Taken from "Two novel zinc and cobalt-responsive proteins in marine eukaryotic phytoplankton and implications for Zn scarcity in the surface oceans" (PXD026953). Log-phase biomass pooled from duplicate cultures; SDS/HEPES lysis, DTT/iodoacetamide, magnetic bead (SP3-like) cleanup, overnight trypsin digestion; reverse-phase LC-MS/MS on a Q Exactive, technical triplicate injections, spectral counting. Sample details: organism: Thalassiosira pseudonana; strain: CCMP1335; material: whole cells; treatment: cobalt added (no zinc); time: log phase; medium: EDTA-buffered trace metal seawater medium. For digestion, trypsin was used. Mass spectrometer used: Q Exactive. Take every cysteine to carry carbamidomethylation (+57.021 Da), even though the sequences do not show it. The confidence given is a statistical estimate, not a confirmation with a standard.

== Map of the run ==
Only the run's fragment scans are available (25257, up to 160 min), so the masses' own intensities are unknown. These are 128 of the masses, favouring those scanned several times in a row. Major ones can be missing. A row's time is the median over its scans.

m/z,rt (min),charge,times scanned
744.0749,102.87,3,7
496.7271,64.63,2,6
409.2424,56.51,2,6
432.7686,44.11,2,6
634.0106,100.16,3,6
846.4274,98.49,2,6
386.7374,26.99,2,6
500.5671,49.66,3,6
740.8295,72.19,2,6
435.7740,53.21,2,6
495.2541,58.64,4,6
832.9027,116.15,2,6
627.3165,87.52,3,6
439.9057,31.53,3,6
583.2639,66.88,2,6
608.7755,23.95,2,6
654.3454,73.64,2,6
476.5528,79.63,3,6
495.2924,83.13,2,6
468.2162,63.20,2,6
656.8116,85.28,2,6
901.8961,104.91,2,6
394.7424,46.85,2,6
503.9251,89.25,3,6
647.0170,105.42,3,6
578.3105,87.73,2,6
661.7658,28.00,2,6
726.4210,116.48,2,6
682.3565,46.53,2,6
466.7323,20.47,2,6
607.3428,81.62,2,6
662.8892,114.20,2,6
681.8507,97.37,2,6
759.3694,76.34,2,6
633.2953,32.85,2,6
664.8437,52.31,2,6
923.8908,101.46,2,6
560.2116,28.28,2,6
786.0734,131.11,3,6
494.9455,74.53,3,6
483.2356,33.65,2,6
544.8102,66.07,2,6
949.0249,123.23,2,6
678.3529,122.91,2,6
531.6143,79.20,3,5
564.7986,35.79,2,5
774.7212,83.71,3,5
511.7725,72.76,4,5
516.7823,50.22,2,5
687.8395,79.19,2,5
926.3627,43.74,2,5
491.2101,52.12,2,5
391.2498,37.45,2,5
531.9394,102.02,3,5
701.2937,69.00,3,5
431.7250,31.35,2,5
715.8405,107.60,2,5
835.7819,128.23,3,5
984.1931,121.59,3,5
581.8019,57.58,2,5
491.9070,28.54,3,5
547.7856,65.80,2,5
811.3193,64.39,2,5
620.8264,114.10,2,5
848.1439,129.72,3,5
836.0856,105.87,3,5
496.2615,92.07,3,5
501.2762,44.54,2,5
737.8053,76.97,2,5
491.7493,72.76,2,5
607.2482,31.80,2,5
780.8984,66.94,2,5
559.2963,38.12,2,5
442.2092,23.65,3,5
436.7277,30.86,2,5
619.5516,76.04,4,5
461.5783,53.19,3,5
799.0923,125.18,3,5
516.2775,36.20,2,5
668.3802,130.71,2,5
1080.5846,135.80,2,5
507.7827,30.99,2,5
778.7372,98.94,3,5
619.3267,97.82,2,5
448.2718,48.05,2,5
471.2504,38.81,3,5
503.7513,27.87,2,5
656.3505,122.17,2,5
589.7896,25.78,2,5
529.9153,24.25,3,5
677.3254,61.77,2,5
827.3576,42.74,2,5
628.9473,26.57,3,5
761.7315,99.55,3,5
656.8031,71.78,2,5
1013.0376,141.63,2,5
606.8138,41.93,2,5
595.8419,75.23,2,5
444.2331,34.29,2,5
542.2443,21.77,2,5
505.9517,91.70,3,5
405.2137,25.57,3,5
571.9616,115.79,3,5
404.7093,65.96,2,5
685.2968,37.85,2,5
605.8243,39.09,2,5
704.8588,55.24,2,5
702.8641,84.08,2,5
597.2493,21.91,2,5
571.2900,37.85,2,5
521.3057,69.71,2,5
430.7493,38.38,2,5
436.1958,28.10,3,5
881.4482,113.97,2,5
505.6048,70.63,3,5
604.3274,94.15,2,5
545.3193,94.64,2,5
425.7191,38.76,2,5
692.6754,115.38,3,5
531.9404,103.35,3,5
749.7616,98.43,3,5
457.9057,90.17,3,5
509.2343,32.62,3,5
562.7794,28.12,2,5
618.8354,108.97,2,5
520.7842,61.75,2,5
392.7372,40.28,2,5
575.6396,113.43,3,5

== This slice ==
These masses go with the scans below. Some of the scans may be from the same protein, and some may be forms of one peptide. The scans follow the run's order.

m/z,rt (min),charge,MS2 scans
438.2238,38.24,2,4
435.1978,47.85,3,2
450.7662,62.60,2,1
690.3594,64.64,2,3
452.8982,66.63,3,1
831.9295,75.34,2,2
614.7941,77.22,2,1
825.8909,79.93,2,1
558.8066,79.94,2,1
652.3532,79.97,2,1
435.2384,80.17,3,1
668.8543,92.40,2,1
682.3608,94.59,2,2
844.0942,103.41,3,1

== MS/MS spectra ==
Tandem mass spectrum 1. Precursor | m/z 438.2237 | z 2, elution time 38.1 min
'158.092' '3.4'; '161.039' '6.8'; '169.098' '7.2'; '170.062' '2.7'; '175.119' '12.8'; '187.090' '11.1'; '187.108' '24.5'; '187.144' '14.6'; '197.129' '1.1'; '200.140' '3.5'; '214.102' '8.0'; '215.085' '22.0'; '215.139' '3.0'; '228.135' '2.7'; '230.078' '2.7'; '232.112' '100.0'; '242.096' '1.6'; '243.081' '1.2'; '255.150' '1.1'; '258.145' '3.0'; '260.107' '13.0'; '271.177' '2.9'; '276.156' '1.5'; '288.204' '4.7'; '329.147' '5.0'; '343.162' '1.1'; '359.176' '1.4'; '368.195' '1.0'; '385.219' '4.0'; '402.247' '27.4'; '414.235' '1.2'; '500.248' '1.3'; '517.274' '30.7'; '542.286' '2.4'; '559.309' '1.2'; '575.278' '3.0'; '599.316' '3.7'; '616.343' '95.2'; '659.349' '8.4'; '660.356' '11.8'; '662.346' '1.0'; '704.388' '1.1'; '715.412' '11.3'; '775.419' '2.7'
Marked peaks: {"a(2)+": 232.112, "y(5)+": 616.343, "y(4)+": 517.274, "y(3)+": 402.247, "b(2)+": 260.107, "y(1)+": 175.119, "y(6)+": 715.412, "VDN internal": 329.147, "y(2)+": 288.204, "y(3)-NH3+": 385.219, "y(5)-NH3+": 599.316, "NI-CO internal": 200.140, "y(1)-NH3+": 158.092, "y(2)-NH3+": 271.177, "DN internal": 230.078, "NI internal": 228.135, "b(2)-H2O+": 242.096, "b(3)+": 359.176, "y(4)-NH3+": 500.248, "DNI internal": 343.162}
Candidate: CVVDNIR, fair; alternatively CVVDNLR, speculative
Leucine and isoleucine cannot be told apart here.

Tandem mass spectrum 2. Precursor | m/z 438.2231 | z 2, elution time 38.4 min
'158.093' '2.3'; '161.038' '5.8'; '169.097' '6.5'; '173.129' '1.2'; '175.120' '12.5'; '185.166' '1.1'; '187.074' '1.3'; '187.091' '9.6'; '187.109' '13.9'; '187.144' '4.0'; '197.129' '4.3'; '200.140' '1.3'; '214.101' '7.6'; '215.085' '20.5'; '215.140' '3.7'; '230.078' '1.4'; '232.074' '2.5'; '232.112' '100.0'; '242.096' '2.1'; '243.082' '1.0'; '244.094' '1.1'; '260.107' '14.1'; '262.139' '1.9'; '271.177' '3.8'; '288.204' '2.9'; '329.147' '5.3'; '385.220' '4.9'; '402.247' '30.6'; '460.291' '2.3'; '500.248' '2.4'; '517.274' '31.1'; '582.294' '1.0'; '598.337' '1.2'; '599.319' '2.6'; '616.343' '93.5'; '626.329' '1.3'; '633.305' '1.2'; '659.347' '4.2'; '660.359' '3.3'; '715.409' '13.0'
Marked peaks: {"a(2)+": 232.112, "y(5)+": 616.343, "y(4)+": 517.274, "y(3)+": 402.247, "b(2)+": 260.107, "y(6)+": 715.409, "y(1)+": 175.120, "VDN internal": 329.147, "y(3)-NH3+": 385.220, "y(2)-NH3+": 271.177, "y(2)+": 288.204, "y(5)-NH3+": 599.319, "y(4)-NH3+": 500.248, "y(1)-NH3+": 158.093, "b(2)-H2O+": 242.096, "DN internal": 230.078, "y(5)-H2O+": 598.337}
Candidate: CVVDNIR, fair; alternatively CVVDNLR, speculative
Leucine and isoleucine cannot be told apart here.

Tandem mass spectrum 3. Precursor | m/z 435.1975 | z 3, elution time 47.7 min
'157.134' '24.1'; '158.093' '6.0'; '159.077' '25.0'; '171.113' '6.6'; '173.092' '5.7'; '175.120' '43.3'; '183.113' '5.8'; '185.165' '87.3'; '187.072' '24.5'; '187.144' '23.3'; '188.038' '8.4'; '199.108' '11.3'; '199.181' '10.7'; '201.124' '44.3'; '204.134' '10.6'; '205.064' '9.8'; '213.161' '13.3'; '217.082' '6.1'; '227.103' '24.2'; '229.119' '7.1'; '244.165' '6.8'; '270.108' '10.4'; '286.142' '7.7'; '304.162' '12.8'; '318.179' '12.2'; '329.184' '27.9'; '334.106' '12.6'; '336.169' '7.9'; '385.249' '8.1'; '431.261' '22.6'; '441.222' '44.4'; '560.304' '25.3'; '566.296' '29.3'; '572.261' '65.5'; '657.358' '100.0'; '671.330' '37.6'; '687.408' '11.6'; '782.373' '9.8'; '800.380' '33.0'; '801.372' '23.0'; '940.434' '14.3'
Marked peaks: {"y(4)+": 572.261, "y(3)+": 441.222, "y(1)+": 175.120, "y(5)+": 671.330, "y(6)+": 800.380, "a(2)+": 159.077, "b(2)+": 187.072, "y(8)-CH4SO+": 940.434, "y(2)+": 304.162, "GM[+15.9949]E internal": 334.106, "y(5)++": 336.169, "DLG internal": 286.142, "y(1)-NH3+": 158.093}
Candidate: ADLGM[+15.9949]EVMHER, firm

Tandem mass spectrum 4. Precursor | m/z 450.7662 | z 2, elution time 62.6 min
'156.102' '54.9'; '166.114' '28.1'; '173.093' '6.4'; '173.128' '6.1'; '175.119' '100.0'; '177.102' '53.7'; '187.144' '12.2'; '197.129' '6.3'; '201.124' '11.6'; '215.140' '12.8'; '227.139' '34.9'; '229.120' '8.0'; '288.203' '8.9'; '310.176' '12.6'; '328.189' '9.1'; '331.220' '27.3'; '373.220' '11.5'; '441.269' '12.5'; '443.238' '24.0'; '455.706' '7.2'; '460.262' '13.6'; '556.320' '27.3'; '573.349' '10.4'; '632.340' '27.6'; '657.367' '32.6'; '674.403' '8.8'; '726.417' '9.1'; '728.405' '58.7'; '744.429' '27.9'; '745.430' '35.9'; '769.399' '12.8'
Marked peaks: {"y(1)+": 175.119, "y(6)-NH3+": 728.405, "b(1)+": 156.102, "y(6)+": 745.430, "b(2)+": 227.139, "y(5)-NH3+": 657.367, "y(2)+": 331.220, "y(4)-NH3+": 556.320, "y(3)-NH3+": 443.238, "y(3)+": 460.262, "TL internal": 215.140, "b(3)-H2O+": 310.176, "b(4)+": 441.269, "TL-CO internal": 187.144, "y(6)++": 373.220, "y(4)+": 573.349, "b(3)+": 328.189, "b(6)+": 726.417, "y(5)+": 674.403, "AT internal": 173.093, "TL-H2O internal": 197.129}
Candidate: [+42.0106]-IATLERR, firm

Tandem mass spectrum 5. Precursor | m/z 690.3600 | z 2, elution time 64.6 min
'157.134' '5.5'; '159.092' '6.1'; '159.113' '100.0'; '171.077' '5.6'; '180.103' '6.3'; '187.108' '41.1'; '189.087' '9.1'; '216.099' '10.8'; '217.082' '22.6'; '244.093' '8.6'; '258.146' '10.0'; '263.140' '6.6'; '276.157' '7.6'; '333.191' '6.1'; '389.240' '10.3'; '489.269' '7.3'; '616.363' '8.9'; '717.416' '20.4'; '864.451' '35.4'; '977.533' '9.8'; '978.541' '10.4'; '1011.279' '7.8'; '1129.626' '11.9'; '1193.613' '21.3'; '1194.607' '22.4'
Marked peaks: {"a(2)+": 159.113, "b(2)+": 187.108, "y(7)+": 864.451, "SE internal": 217.082, "y(10)+ isotope": 1194.607, "y(10)+": 1193.613, "y(6)+": 717.416, "TN internal": 216.099, "y(8)+ isotope": 978.541, "y(3)+": 389.240, "y(2)-H2O+": 258.146, "y(8)+": 977.533, "SE-CO internal": 189.087, "y(5)+": 616.363, "y(2)+": 276.157, "y(8)++": 489.269}
Candidate: SVSELM[+15.9949]TNIIEK, firm

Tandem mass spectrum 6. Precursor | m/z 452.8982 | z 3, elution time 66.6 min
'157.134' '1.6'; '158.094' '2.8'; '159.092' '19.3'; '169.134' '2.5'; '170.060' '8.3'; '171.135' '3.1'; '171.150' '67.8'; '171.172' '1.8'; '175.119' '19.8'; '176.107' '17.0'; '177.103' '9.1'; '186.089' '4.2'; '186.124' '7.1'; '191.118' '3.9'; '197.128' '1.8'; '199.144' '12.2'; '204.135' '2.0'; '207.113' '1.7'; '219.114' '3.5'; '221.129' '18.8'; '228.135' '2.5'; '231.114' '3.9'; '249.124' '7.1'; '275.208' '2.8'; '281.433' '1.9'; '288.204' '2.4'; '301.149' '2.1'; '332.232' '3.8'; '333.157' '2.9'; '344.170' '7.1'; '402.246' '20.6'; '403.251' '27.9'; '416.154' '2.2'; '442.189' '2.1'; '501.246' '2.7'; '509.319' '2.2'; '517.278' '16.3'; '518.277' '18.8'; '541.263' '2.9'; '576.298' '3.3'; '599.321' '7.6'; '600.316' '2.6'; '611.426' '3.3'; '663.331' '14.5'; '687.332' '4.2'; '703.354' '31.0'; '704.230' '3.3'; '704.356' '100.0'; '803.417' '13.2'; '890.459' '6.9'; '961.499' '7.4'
Marked peaks: {"a(2)+": 221.129, "y(6)+": 663.331, "y(9)+": 961.499, "b(2)+": 249.124, "y(8)+": 890.459, "b(2)-H2O+": 231.114, "y(3)+": 332.232, "y(5)+": 576.298, "y(2)+": 275.208}
Candidate: FTFANLSEDGKK, good

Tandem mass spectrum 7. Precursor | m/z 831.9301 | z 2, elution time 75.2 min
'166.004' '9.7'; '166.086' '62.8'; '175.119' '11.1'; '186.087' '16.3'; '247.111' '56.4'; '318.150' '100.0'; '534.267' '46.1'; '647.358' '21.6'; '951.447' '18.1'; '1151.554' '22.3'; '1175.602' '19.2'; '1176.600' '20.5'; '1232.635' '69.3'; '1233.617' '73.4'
Marked peaks: {"b(3)+": 318.150, "y(13)+": 1232.635, "b(2)+": 247.111, "y(5)+": 534.267, "y(6)+": 647.358, "y(12)+ isotope": 1176.600, "y(12)+": 1175.602}
Candidate: VM[+15.9949]ALGPSSSAVIGGLCK, good

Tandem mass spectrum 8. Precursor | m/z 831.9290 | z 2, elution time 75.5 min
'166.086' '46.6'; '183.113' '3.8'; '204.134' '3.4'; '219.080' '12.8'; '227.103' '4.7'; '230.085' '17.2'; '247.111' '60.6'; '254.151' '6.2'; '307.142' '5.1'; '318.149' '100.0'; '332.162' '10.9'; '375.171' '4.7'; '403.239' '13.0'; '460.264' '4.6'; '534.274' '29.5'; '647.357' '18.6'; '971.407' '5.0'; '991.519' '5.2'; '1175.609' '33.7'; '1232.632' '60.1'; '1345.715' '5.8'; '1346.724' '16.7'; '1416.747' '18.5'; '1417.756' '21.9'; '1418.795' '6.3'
The same precursor as scan 7 and at about the same time. The peaks in common include that scan's b(2)+, b(3)+, y(5)+, y(6)+, y(12)+ and y(13)+.
Marked peaks: {"b(3)+": 318.149, "b(2)+": 247.111, "y(13)+": 1232.632, "y(12)+": 1175.609, "y(5)+": 534.274, "y(15)+ isotope": 1417.756, "y(6)+": 647.357, "y(15)+": 1416.747, "M[+15.9949]A internal": 219.080, "M[+15.9949]AL internal": 332.162, "b(3)-CH4SO+": 254.151, "y(14)+": 1345.715, "y(10)+": 991.519, "y(2)+": 307.142, "b(2)-CH4SO+": 183.113}
Candidate: VM[+15.9949]ALGPSSSAVIGGLCK, firm

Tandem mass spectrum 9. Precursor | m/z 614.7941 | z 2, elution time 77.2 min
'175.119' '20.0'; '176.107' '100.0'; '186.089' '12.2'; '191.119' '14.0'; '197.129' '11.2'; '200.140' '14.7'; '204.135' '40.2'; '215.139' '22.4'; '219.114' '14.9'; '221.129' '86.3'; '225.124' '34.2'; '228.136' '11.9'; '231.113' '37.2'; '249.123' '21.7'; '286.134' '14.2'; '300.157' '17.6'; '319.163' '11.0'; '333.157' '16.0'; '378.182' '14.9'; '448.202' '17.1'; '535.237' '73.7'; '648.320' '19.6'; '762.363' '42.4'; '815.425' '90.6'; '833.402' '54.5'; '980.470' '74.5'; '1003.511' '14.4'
Relative to scan 6, the neutral mass is about 128.10 Da lighter. The peaks in common include that scan's b(2)+. Moved by the same mass: that scan's y(3)+ to 204.135 (y(2)+ here), y(5)+ to 448.202 (y(4)+ here), y(6)+ to 535.237 (y(5)+ here), y(8)+ to 762.363 (y(7)+ here), y(9)+ to 833.402 (y(8)+ here).
Marked peaks: {"a(2)+": 221.129, "y(9)+": 980.470, "y(5)+": 535.237, "y(8)+": 833.402, "y(7)+": 762.363, "y(2)+": 204.135, "b(2)-H2O+": 231.113, "b(2)+": 249.123, "y(6)+": 648.320, "y(4)+": 448.202, "FAN internal": 333.157, "FA internal": 219.114, "b(3)-H2O+": 378.182, "NL-CO internal": 200.140, "FA-CO internal": 191.119, "AN internal": 186.089, "NL internal": 228.136, "y(3)+": 319.163}
Candidate: FTFANLSEDGK, firm

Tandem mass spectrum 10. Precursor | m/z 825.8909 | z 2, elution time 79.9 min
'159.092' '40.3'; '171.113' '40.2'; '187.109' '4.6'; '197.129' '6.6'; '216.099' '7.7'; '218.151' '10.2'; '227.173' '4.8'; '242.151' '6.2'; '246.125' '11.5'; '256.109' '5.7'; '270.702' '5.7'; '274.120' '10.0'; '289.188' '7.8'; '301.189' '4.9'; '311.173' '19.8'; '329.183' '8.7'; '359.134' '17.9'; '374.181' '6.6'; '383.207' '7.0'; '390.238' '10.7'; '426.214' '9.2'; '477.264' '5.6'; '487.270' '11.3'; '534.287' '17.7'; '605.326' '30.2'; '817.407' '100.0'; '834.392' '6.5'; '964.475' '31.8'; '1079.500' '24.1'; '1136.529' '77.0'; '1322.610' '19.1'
Marked peaks: {"y(9)+": 817.407, "y(12)+": 1136.529, "W immonium": 159.092, "b(2)+": 171.113, "y(10)+": 964.475, "y(7)+": 605.326, "y(11)+": 1079.500, "b(4)-H2O+": 311.173, "y(13)+": 1322.610, "WGD internal": 359.134, "y(6)+": 534.287, "SW-CO internal": 246.125, "y(4)+": 390.238, "y(2)+": 218.151, "SW internal": 274.120, "b(4)+": 329.183, "y(3)+": 289.188, "GAS internal": 216.099, "b(3)+": 242.151, "SW-H2O internal": 256.109, "y(5)+": 477.264, "a(4)+": 301.189}
Candidate: LGASWGDFPDAGSTAAK, firm

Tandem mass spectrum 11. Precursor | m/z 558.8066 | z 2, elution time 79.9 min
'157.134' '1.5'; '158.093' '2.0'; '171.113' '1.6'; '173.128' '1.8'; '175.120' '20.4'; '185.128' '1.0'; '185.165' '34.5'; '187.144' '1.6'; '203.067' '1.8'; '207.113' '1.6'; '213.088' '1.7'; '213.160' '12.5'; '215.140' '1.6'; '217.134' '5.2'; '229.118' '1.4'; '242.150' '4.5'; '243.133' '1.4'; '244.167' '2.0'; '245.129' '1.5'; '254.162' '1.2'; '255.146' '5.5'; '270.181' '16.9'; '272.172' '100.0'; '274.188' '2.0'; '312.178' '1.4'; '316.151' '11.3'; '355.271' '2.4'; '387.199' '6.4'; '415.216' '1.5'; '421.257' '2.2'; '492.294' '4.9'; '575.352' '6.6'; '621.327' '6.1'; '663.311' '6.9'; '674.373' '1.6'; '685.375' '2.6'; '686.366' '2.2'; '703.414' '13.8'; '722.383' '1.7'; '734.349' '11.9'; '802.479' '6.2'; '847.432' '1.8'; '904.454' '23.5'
Marked peaks: {"y(2)+": 272.172, "a(2)+": 185.165, "y(8)+": 904.454, "y(1)+": 175.120, "b(3)+": 270.181, "b(2)+": 213.160, "y(6)+": 734.349, "y(5)+": 663.311, "y(3)+": 387.199, "y(2)-NH3+": 255.146, "GLA internal": 242.150, "y(1)-NH3+": 158.093, "y(7)+": 847.432, "DP internal": 213.088, "GL internal": 171.113, "y(7)-H2O++": 415.216, "LA-CO internal": 157.134, "y(2)-H2O+": 254.162, "LA internal": 185.128}
Candidate: LVGLAFEDPR, firm

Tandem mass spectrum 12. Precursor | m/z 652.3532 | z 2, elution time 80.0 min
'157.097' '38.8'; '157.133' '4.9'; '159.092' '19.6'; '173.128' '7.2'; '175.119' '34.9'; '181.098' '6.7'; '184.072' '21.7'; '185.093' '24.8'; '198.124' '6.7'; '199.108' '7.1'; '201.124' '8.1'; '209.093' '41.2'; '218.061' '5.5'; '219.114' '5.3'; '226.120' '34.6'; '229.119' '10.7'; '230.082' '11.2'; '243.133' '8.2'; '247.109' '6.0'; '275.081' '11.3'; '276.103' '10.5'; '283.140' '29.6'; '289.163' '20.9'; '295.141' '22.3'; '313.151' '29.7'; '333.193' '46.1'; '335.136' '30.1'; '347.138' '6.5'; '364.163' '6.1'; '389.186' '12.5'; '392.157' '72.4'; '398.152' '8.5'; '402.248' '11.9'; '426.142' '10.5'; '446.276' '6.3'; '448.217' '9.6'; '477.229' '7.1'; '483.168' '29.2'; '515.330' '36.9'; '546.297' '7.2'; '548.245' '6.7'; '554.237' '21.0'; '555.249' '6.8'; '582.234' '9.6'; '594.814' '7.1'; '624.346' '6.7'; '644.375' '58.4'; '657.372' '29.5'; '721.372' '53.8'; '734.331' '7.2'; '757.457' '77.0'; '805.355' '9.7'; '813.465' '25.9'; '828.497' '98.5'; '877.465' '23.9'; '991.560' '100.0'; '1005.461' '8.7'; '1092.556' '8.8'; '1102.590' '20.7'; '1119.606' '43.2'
Marked peaks: {"y(8)+": 991.560, "y(7)+": 828.497, "y(6)+": 757.457, "y(5)+": 644.375, "a(2)+": 157.097, "y(4)+": 515.330, "y(1)+": 175.119, "PQ internal": 226.120, "b(3)+": 313.151, "b(2)+": 185.093, "b(3)-H2O+": 295.141, "y(2)+": 289.163, "y(9)-NH3+": 1102.590, "PQY internal": 389.186, "y(3)+": 402.248, "IE internal": 243.133, "PQ-CO internal": 198.124}
Candidate: SPQYAIELINR, firm

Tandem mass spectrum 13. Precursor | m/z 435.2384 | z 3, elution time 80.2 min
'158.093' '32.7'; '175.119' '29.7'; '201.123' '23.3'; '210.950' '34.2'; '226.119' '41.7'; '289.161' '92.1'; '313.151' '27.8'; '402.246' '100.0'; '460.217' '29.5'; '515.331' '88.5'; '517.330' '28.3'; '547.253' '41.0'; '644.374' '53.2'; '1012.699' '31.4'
Same neutral mass as scan 12, in a different charge state and at about the same time. The peaks in common include scan 12's b(3)+, y(1)+, y(2)+, y(3)+, y(4)+ and y(5)+.
Marked peaks: {"y(3)+": 402.246, "y(2)+": 289.161, "y(4)+": 515.331, "y(5)+": 644.374, "PQ internal": 226.119, "b(5)+": 547.253, "y(1)-NH3+": 158.093, "y(1)+": 175.119, "PQYA internal": 460.217, "b(3)+": 313.151}
Candidate: SPQYAIELINR, firm

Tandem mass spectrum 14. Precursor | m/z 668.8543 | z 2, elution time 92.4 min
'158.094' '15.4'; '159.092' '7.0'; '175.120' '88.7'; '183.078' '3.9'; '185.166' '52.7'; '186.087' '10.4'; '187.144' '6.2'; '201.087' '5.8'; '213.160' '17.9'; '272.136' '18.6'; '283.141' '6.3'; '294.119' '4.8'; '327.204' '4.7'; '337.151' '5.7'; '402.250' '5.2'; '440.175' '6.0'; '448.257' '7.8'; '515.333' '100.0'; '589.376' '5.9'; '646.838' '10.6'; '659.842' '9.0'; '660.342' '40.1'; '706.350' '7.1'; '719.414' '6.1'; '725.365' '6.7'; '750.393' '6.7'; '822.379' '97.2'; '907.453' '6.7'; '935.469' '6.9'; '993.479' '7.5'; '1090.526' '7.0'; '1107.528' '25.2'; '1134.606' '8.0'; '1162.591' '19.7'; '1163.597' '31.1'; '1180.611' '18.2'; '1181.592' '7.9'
Marked peaks: {"y(4)+": 515.333, "b(7)+": 822.379, "y(1)+": 175.120, "a(2)+": 185.166, "prec-NH3++": 660.342, "y(9)-NH3+": 1107.528, "b(10)+": 1162.591, "y(2)-NH3+": 272.136, "b(2)+": 213.160, "y(1)-NH3+": 158.094, "y(8)-NH3+": 993.479, "y(6)-NH3+": 706.350, "W immonium": 159.092, "b(8)+": 935.469, "y(3)+": 402.250, "b(3)+": 327.204}
Candidate: VINTWADIINR plus a sodium ion in place of a proton (+21.982 Da), site not determined, good

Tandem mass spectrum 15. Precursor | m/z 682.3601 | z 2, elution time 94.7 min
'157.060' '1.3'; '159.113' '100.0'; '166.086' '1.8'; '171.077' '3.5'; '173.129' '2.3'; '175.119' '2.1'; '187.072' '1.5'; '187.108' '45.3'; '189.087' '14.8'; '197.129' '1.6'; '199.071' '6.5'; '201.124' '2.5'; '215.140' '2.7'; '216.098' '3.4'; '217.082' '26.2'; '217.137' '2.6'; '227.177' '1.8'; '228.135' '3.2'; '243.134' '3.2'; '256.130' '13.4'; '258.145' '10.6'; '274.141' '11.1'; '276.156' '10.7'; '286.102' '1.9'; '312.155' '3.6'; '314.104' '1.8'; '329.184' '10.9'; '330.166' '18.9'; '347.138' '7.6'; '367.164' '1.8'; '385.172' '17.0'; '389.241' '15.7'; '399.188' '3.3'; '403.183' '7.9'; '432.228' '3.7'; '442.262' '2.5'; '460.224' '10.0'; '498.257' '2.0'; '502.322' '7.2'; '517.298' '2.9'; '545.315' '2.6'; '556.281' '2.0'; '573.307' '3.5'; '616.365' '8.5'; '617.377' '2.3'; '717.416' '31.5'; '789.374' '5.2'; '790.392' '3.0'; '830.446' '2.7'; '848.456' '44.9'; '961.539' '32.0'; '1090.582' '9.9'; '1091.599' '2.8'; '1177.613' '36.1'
Compared with scan 5, this peptide measures about 16.00 Da lighter. Recurring here: scan 5's b(2)+, y(2)+, y(3)+, y(5)+ and y(6)+. Shifted by that mass: that scan's y(7)+ to 848.456, y(8)+ to 961.539, y(10)+ to 1177.613.
Marked peaks: {"a(2)+": 159.113, "b(2)+": 187.108, "y(7)+": 848.456, "y(10)+": 1177.613, "y(8)+": 961.539, "y(6)+": 717.416, "SE internal": 217.082, "SEL internal": 330.166, "b(4)-H2O+": 385.172, "y(3)+": 389.241, "SE-CO internal": 189.087, "b(3)-H2O+": 256.130, "b(3)+": 274.141, "TNI internal": 329.184, "y(2)+": 276.156, "y(2)-H2O+": 258.145, "LMTN internal": 460.224, "y(9)+": 1090.582, "y(5)+": 616.365, "b(4)+": 403.183, "MTN internal": 347.138, "y(4)+": 502.322, "SE-H2O internal": 199.071, "SEL-H2O internal": 312.155, "TN internal": 216.098, "NI internal": 228.135, "EL internal": 243.134, "EL-CO internal": 215.140, "y(7)-H2O+": 830.446, "b(5)-H2O+": 498.257, "II internal": 227.177}
Candidate: SVSELMTNIIEK, firm

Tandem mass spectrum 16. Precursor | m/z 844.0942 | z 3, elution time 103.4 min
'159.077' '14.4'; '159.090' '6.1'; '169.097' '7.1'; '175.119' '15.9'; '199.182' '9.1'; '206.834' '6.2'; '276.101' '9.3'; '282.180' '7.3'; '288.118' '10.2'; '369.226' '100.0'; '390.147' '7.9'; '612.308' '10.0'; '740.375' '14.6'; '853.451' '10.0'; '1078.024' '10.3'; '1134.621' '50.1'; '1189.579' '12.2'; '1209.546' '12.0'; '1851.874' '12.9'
Marked peaks: {"y(3)+": 369.226, "y(11)+": 1134.621, "y(1)+": 175.119, "y(7)+": 740.375, "b(2)+": 159.077, "b(3)+": 288.118, "y(6)+": 612.308, "y(8)+": 853.451, "QNM[+15.9949] internal": 390.147, "LPA internal": 282.180, "PA internal": 169.097}
Candidate: SAEYSATAIQNM[+15.9949]LPAILQAGDPPR, good

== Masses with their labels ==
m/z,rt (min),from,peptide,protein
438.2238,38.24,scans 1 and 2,CVVDNIR (I or L uncertain),Uncharacterized protein (B8BYQ5)
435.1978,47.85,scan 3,ADLGM[+15.9949]EVMHER,psbA
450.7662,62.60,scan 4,[+42.0106]-IATLERR,psbA
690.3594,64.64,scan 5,SVSELM[+15.9949]TNIIEK,Uncharacterized protein (B8BYQ5)
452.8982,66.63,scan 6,FTFANLSEDGKK,Uncharacterized protein (B8CDB9)
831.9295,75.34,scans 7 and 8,VM[+15.9949]ALGPSSSAVIGGLCK,Uncharacterized protein (B8BYQ5)
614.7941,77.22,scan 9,FTFANLSEDGK,Uncharacterized protein (B8CDB9)
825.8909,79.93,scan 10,LGASWGDFPDAGSTAAK,Uncharacterized protein (B8BYQ5)
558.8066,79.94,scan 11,LVGLAFEDPR,Heat shock protein belonging to the HSP70 family (B8BQL0)
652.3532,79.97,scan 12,SPQYAIELINR,Uncharacterized protein (B8CDB9)
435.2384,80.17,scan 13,SPQYAIELINR,Uncharacterized protein (B8CDB9)
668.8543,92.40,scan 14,"VINTWADIINR plus a sodium ion in place of a proton (+21.982 Da), site not determined",psbA
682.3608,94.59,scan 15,SVSELMTNIIEK,Uncharacterized protein (B8BYQ5)
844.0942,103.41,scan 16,SAEYSATAIQNM[+15.9949]LPAILQAGDPPR,Uncharacterized protein (B8BYQ5)

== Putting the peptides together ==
- Scans 1, 2, 5, 7, 8, 10, 15 and 16: 5 peptides of Uncharacterized protein (THAPSDRAFT_21916, B8BYQ5, Thalassiosira pseudonana). These scans cover residues 133-149, 253-259, 324-352 and 431-454 of its 556 residues.
- Scans 3, 4 and 14: 3 peptides of Photosystem II protein D1 (psbA, A0T0W2, Thalassiosira pseudonana). These scans cover residues 2-8 and 313-334 of its 360 residues.
- Scans 6, 9, 12 and 13: 3 peptides of Uncharacterized protein (THAPSDRAFT_25047, B8CDB9, Thalassiosira pseudonana). These scans cover residues 127-137 and 179-190 of its 267 residues.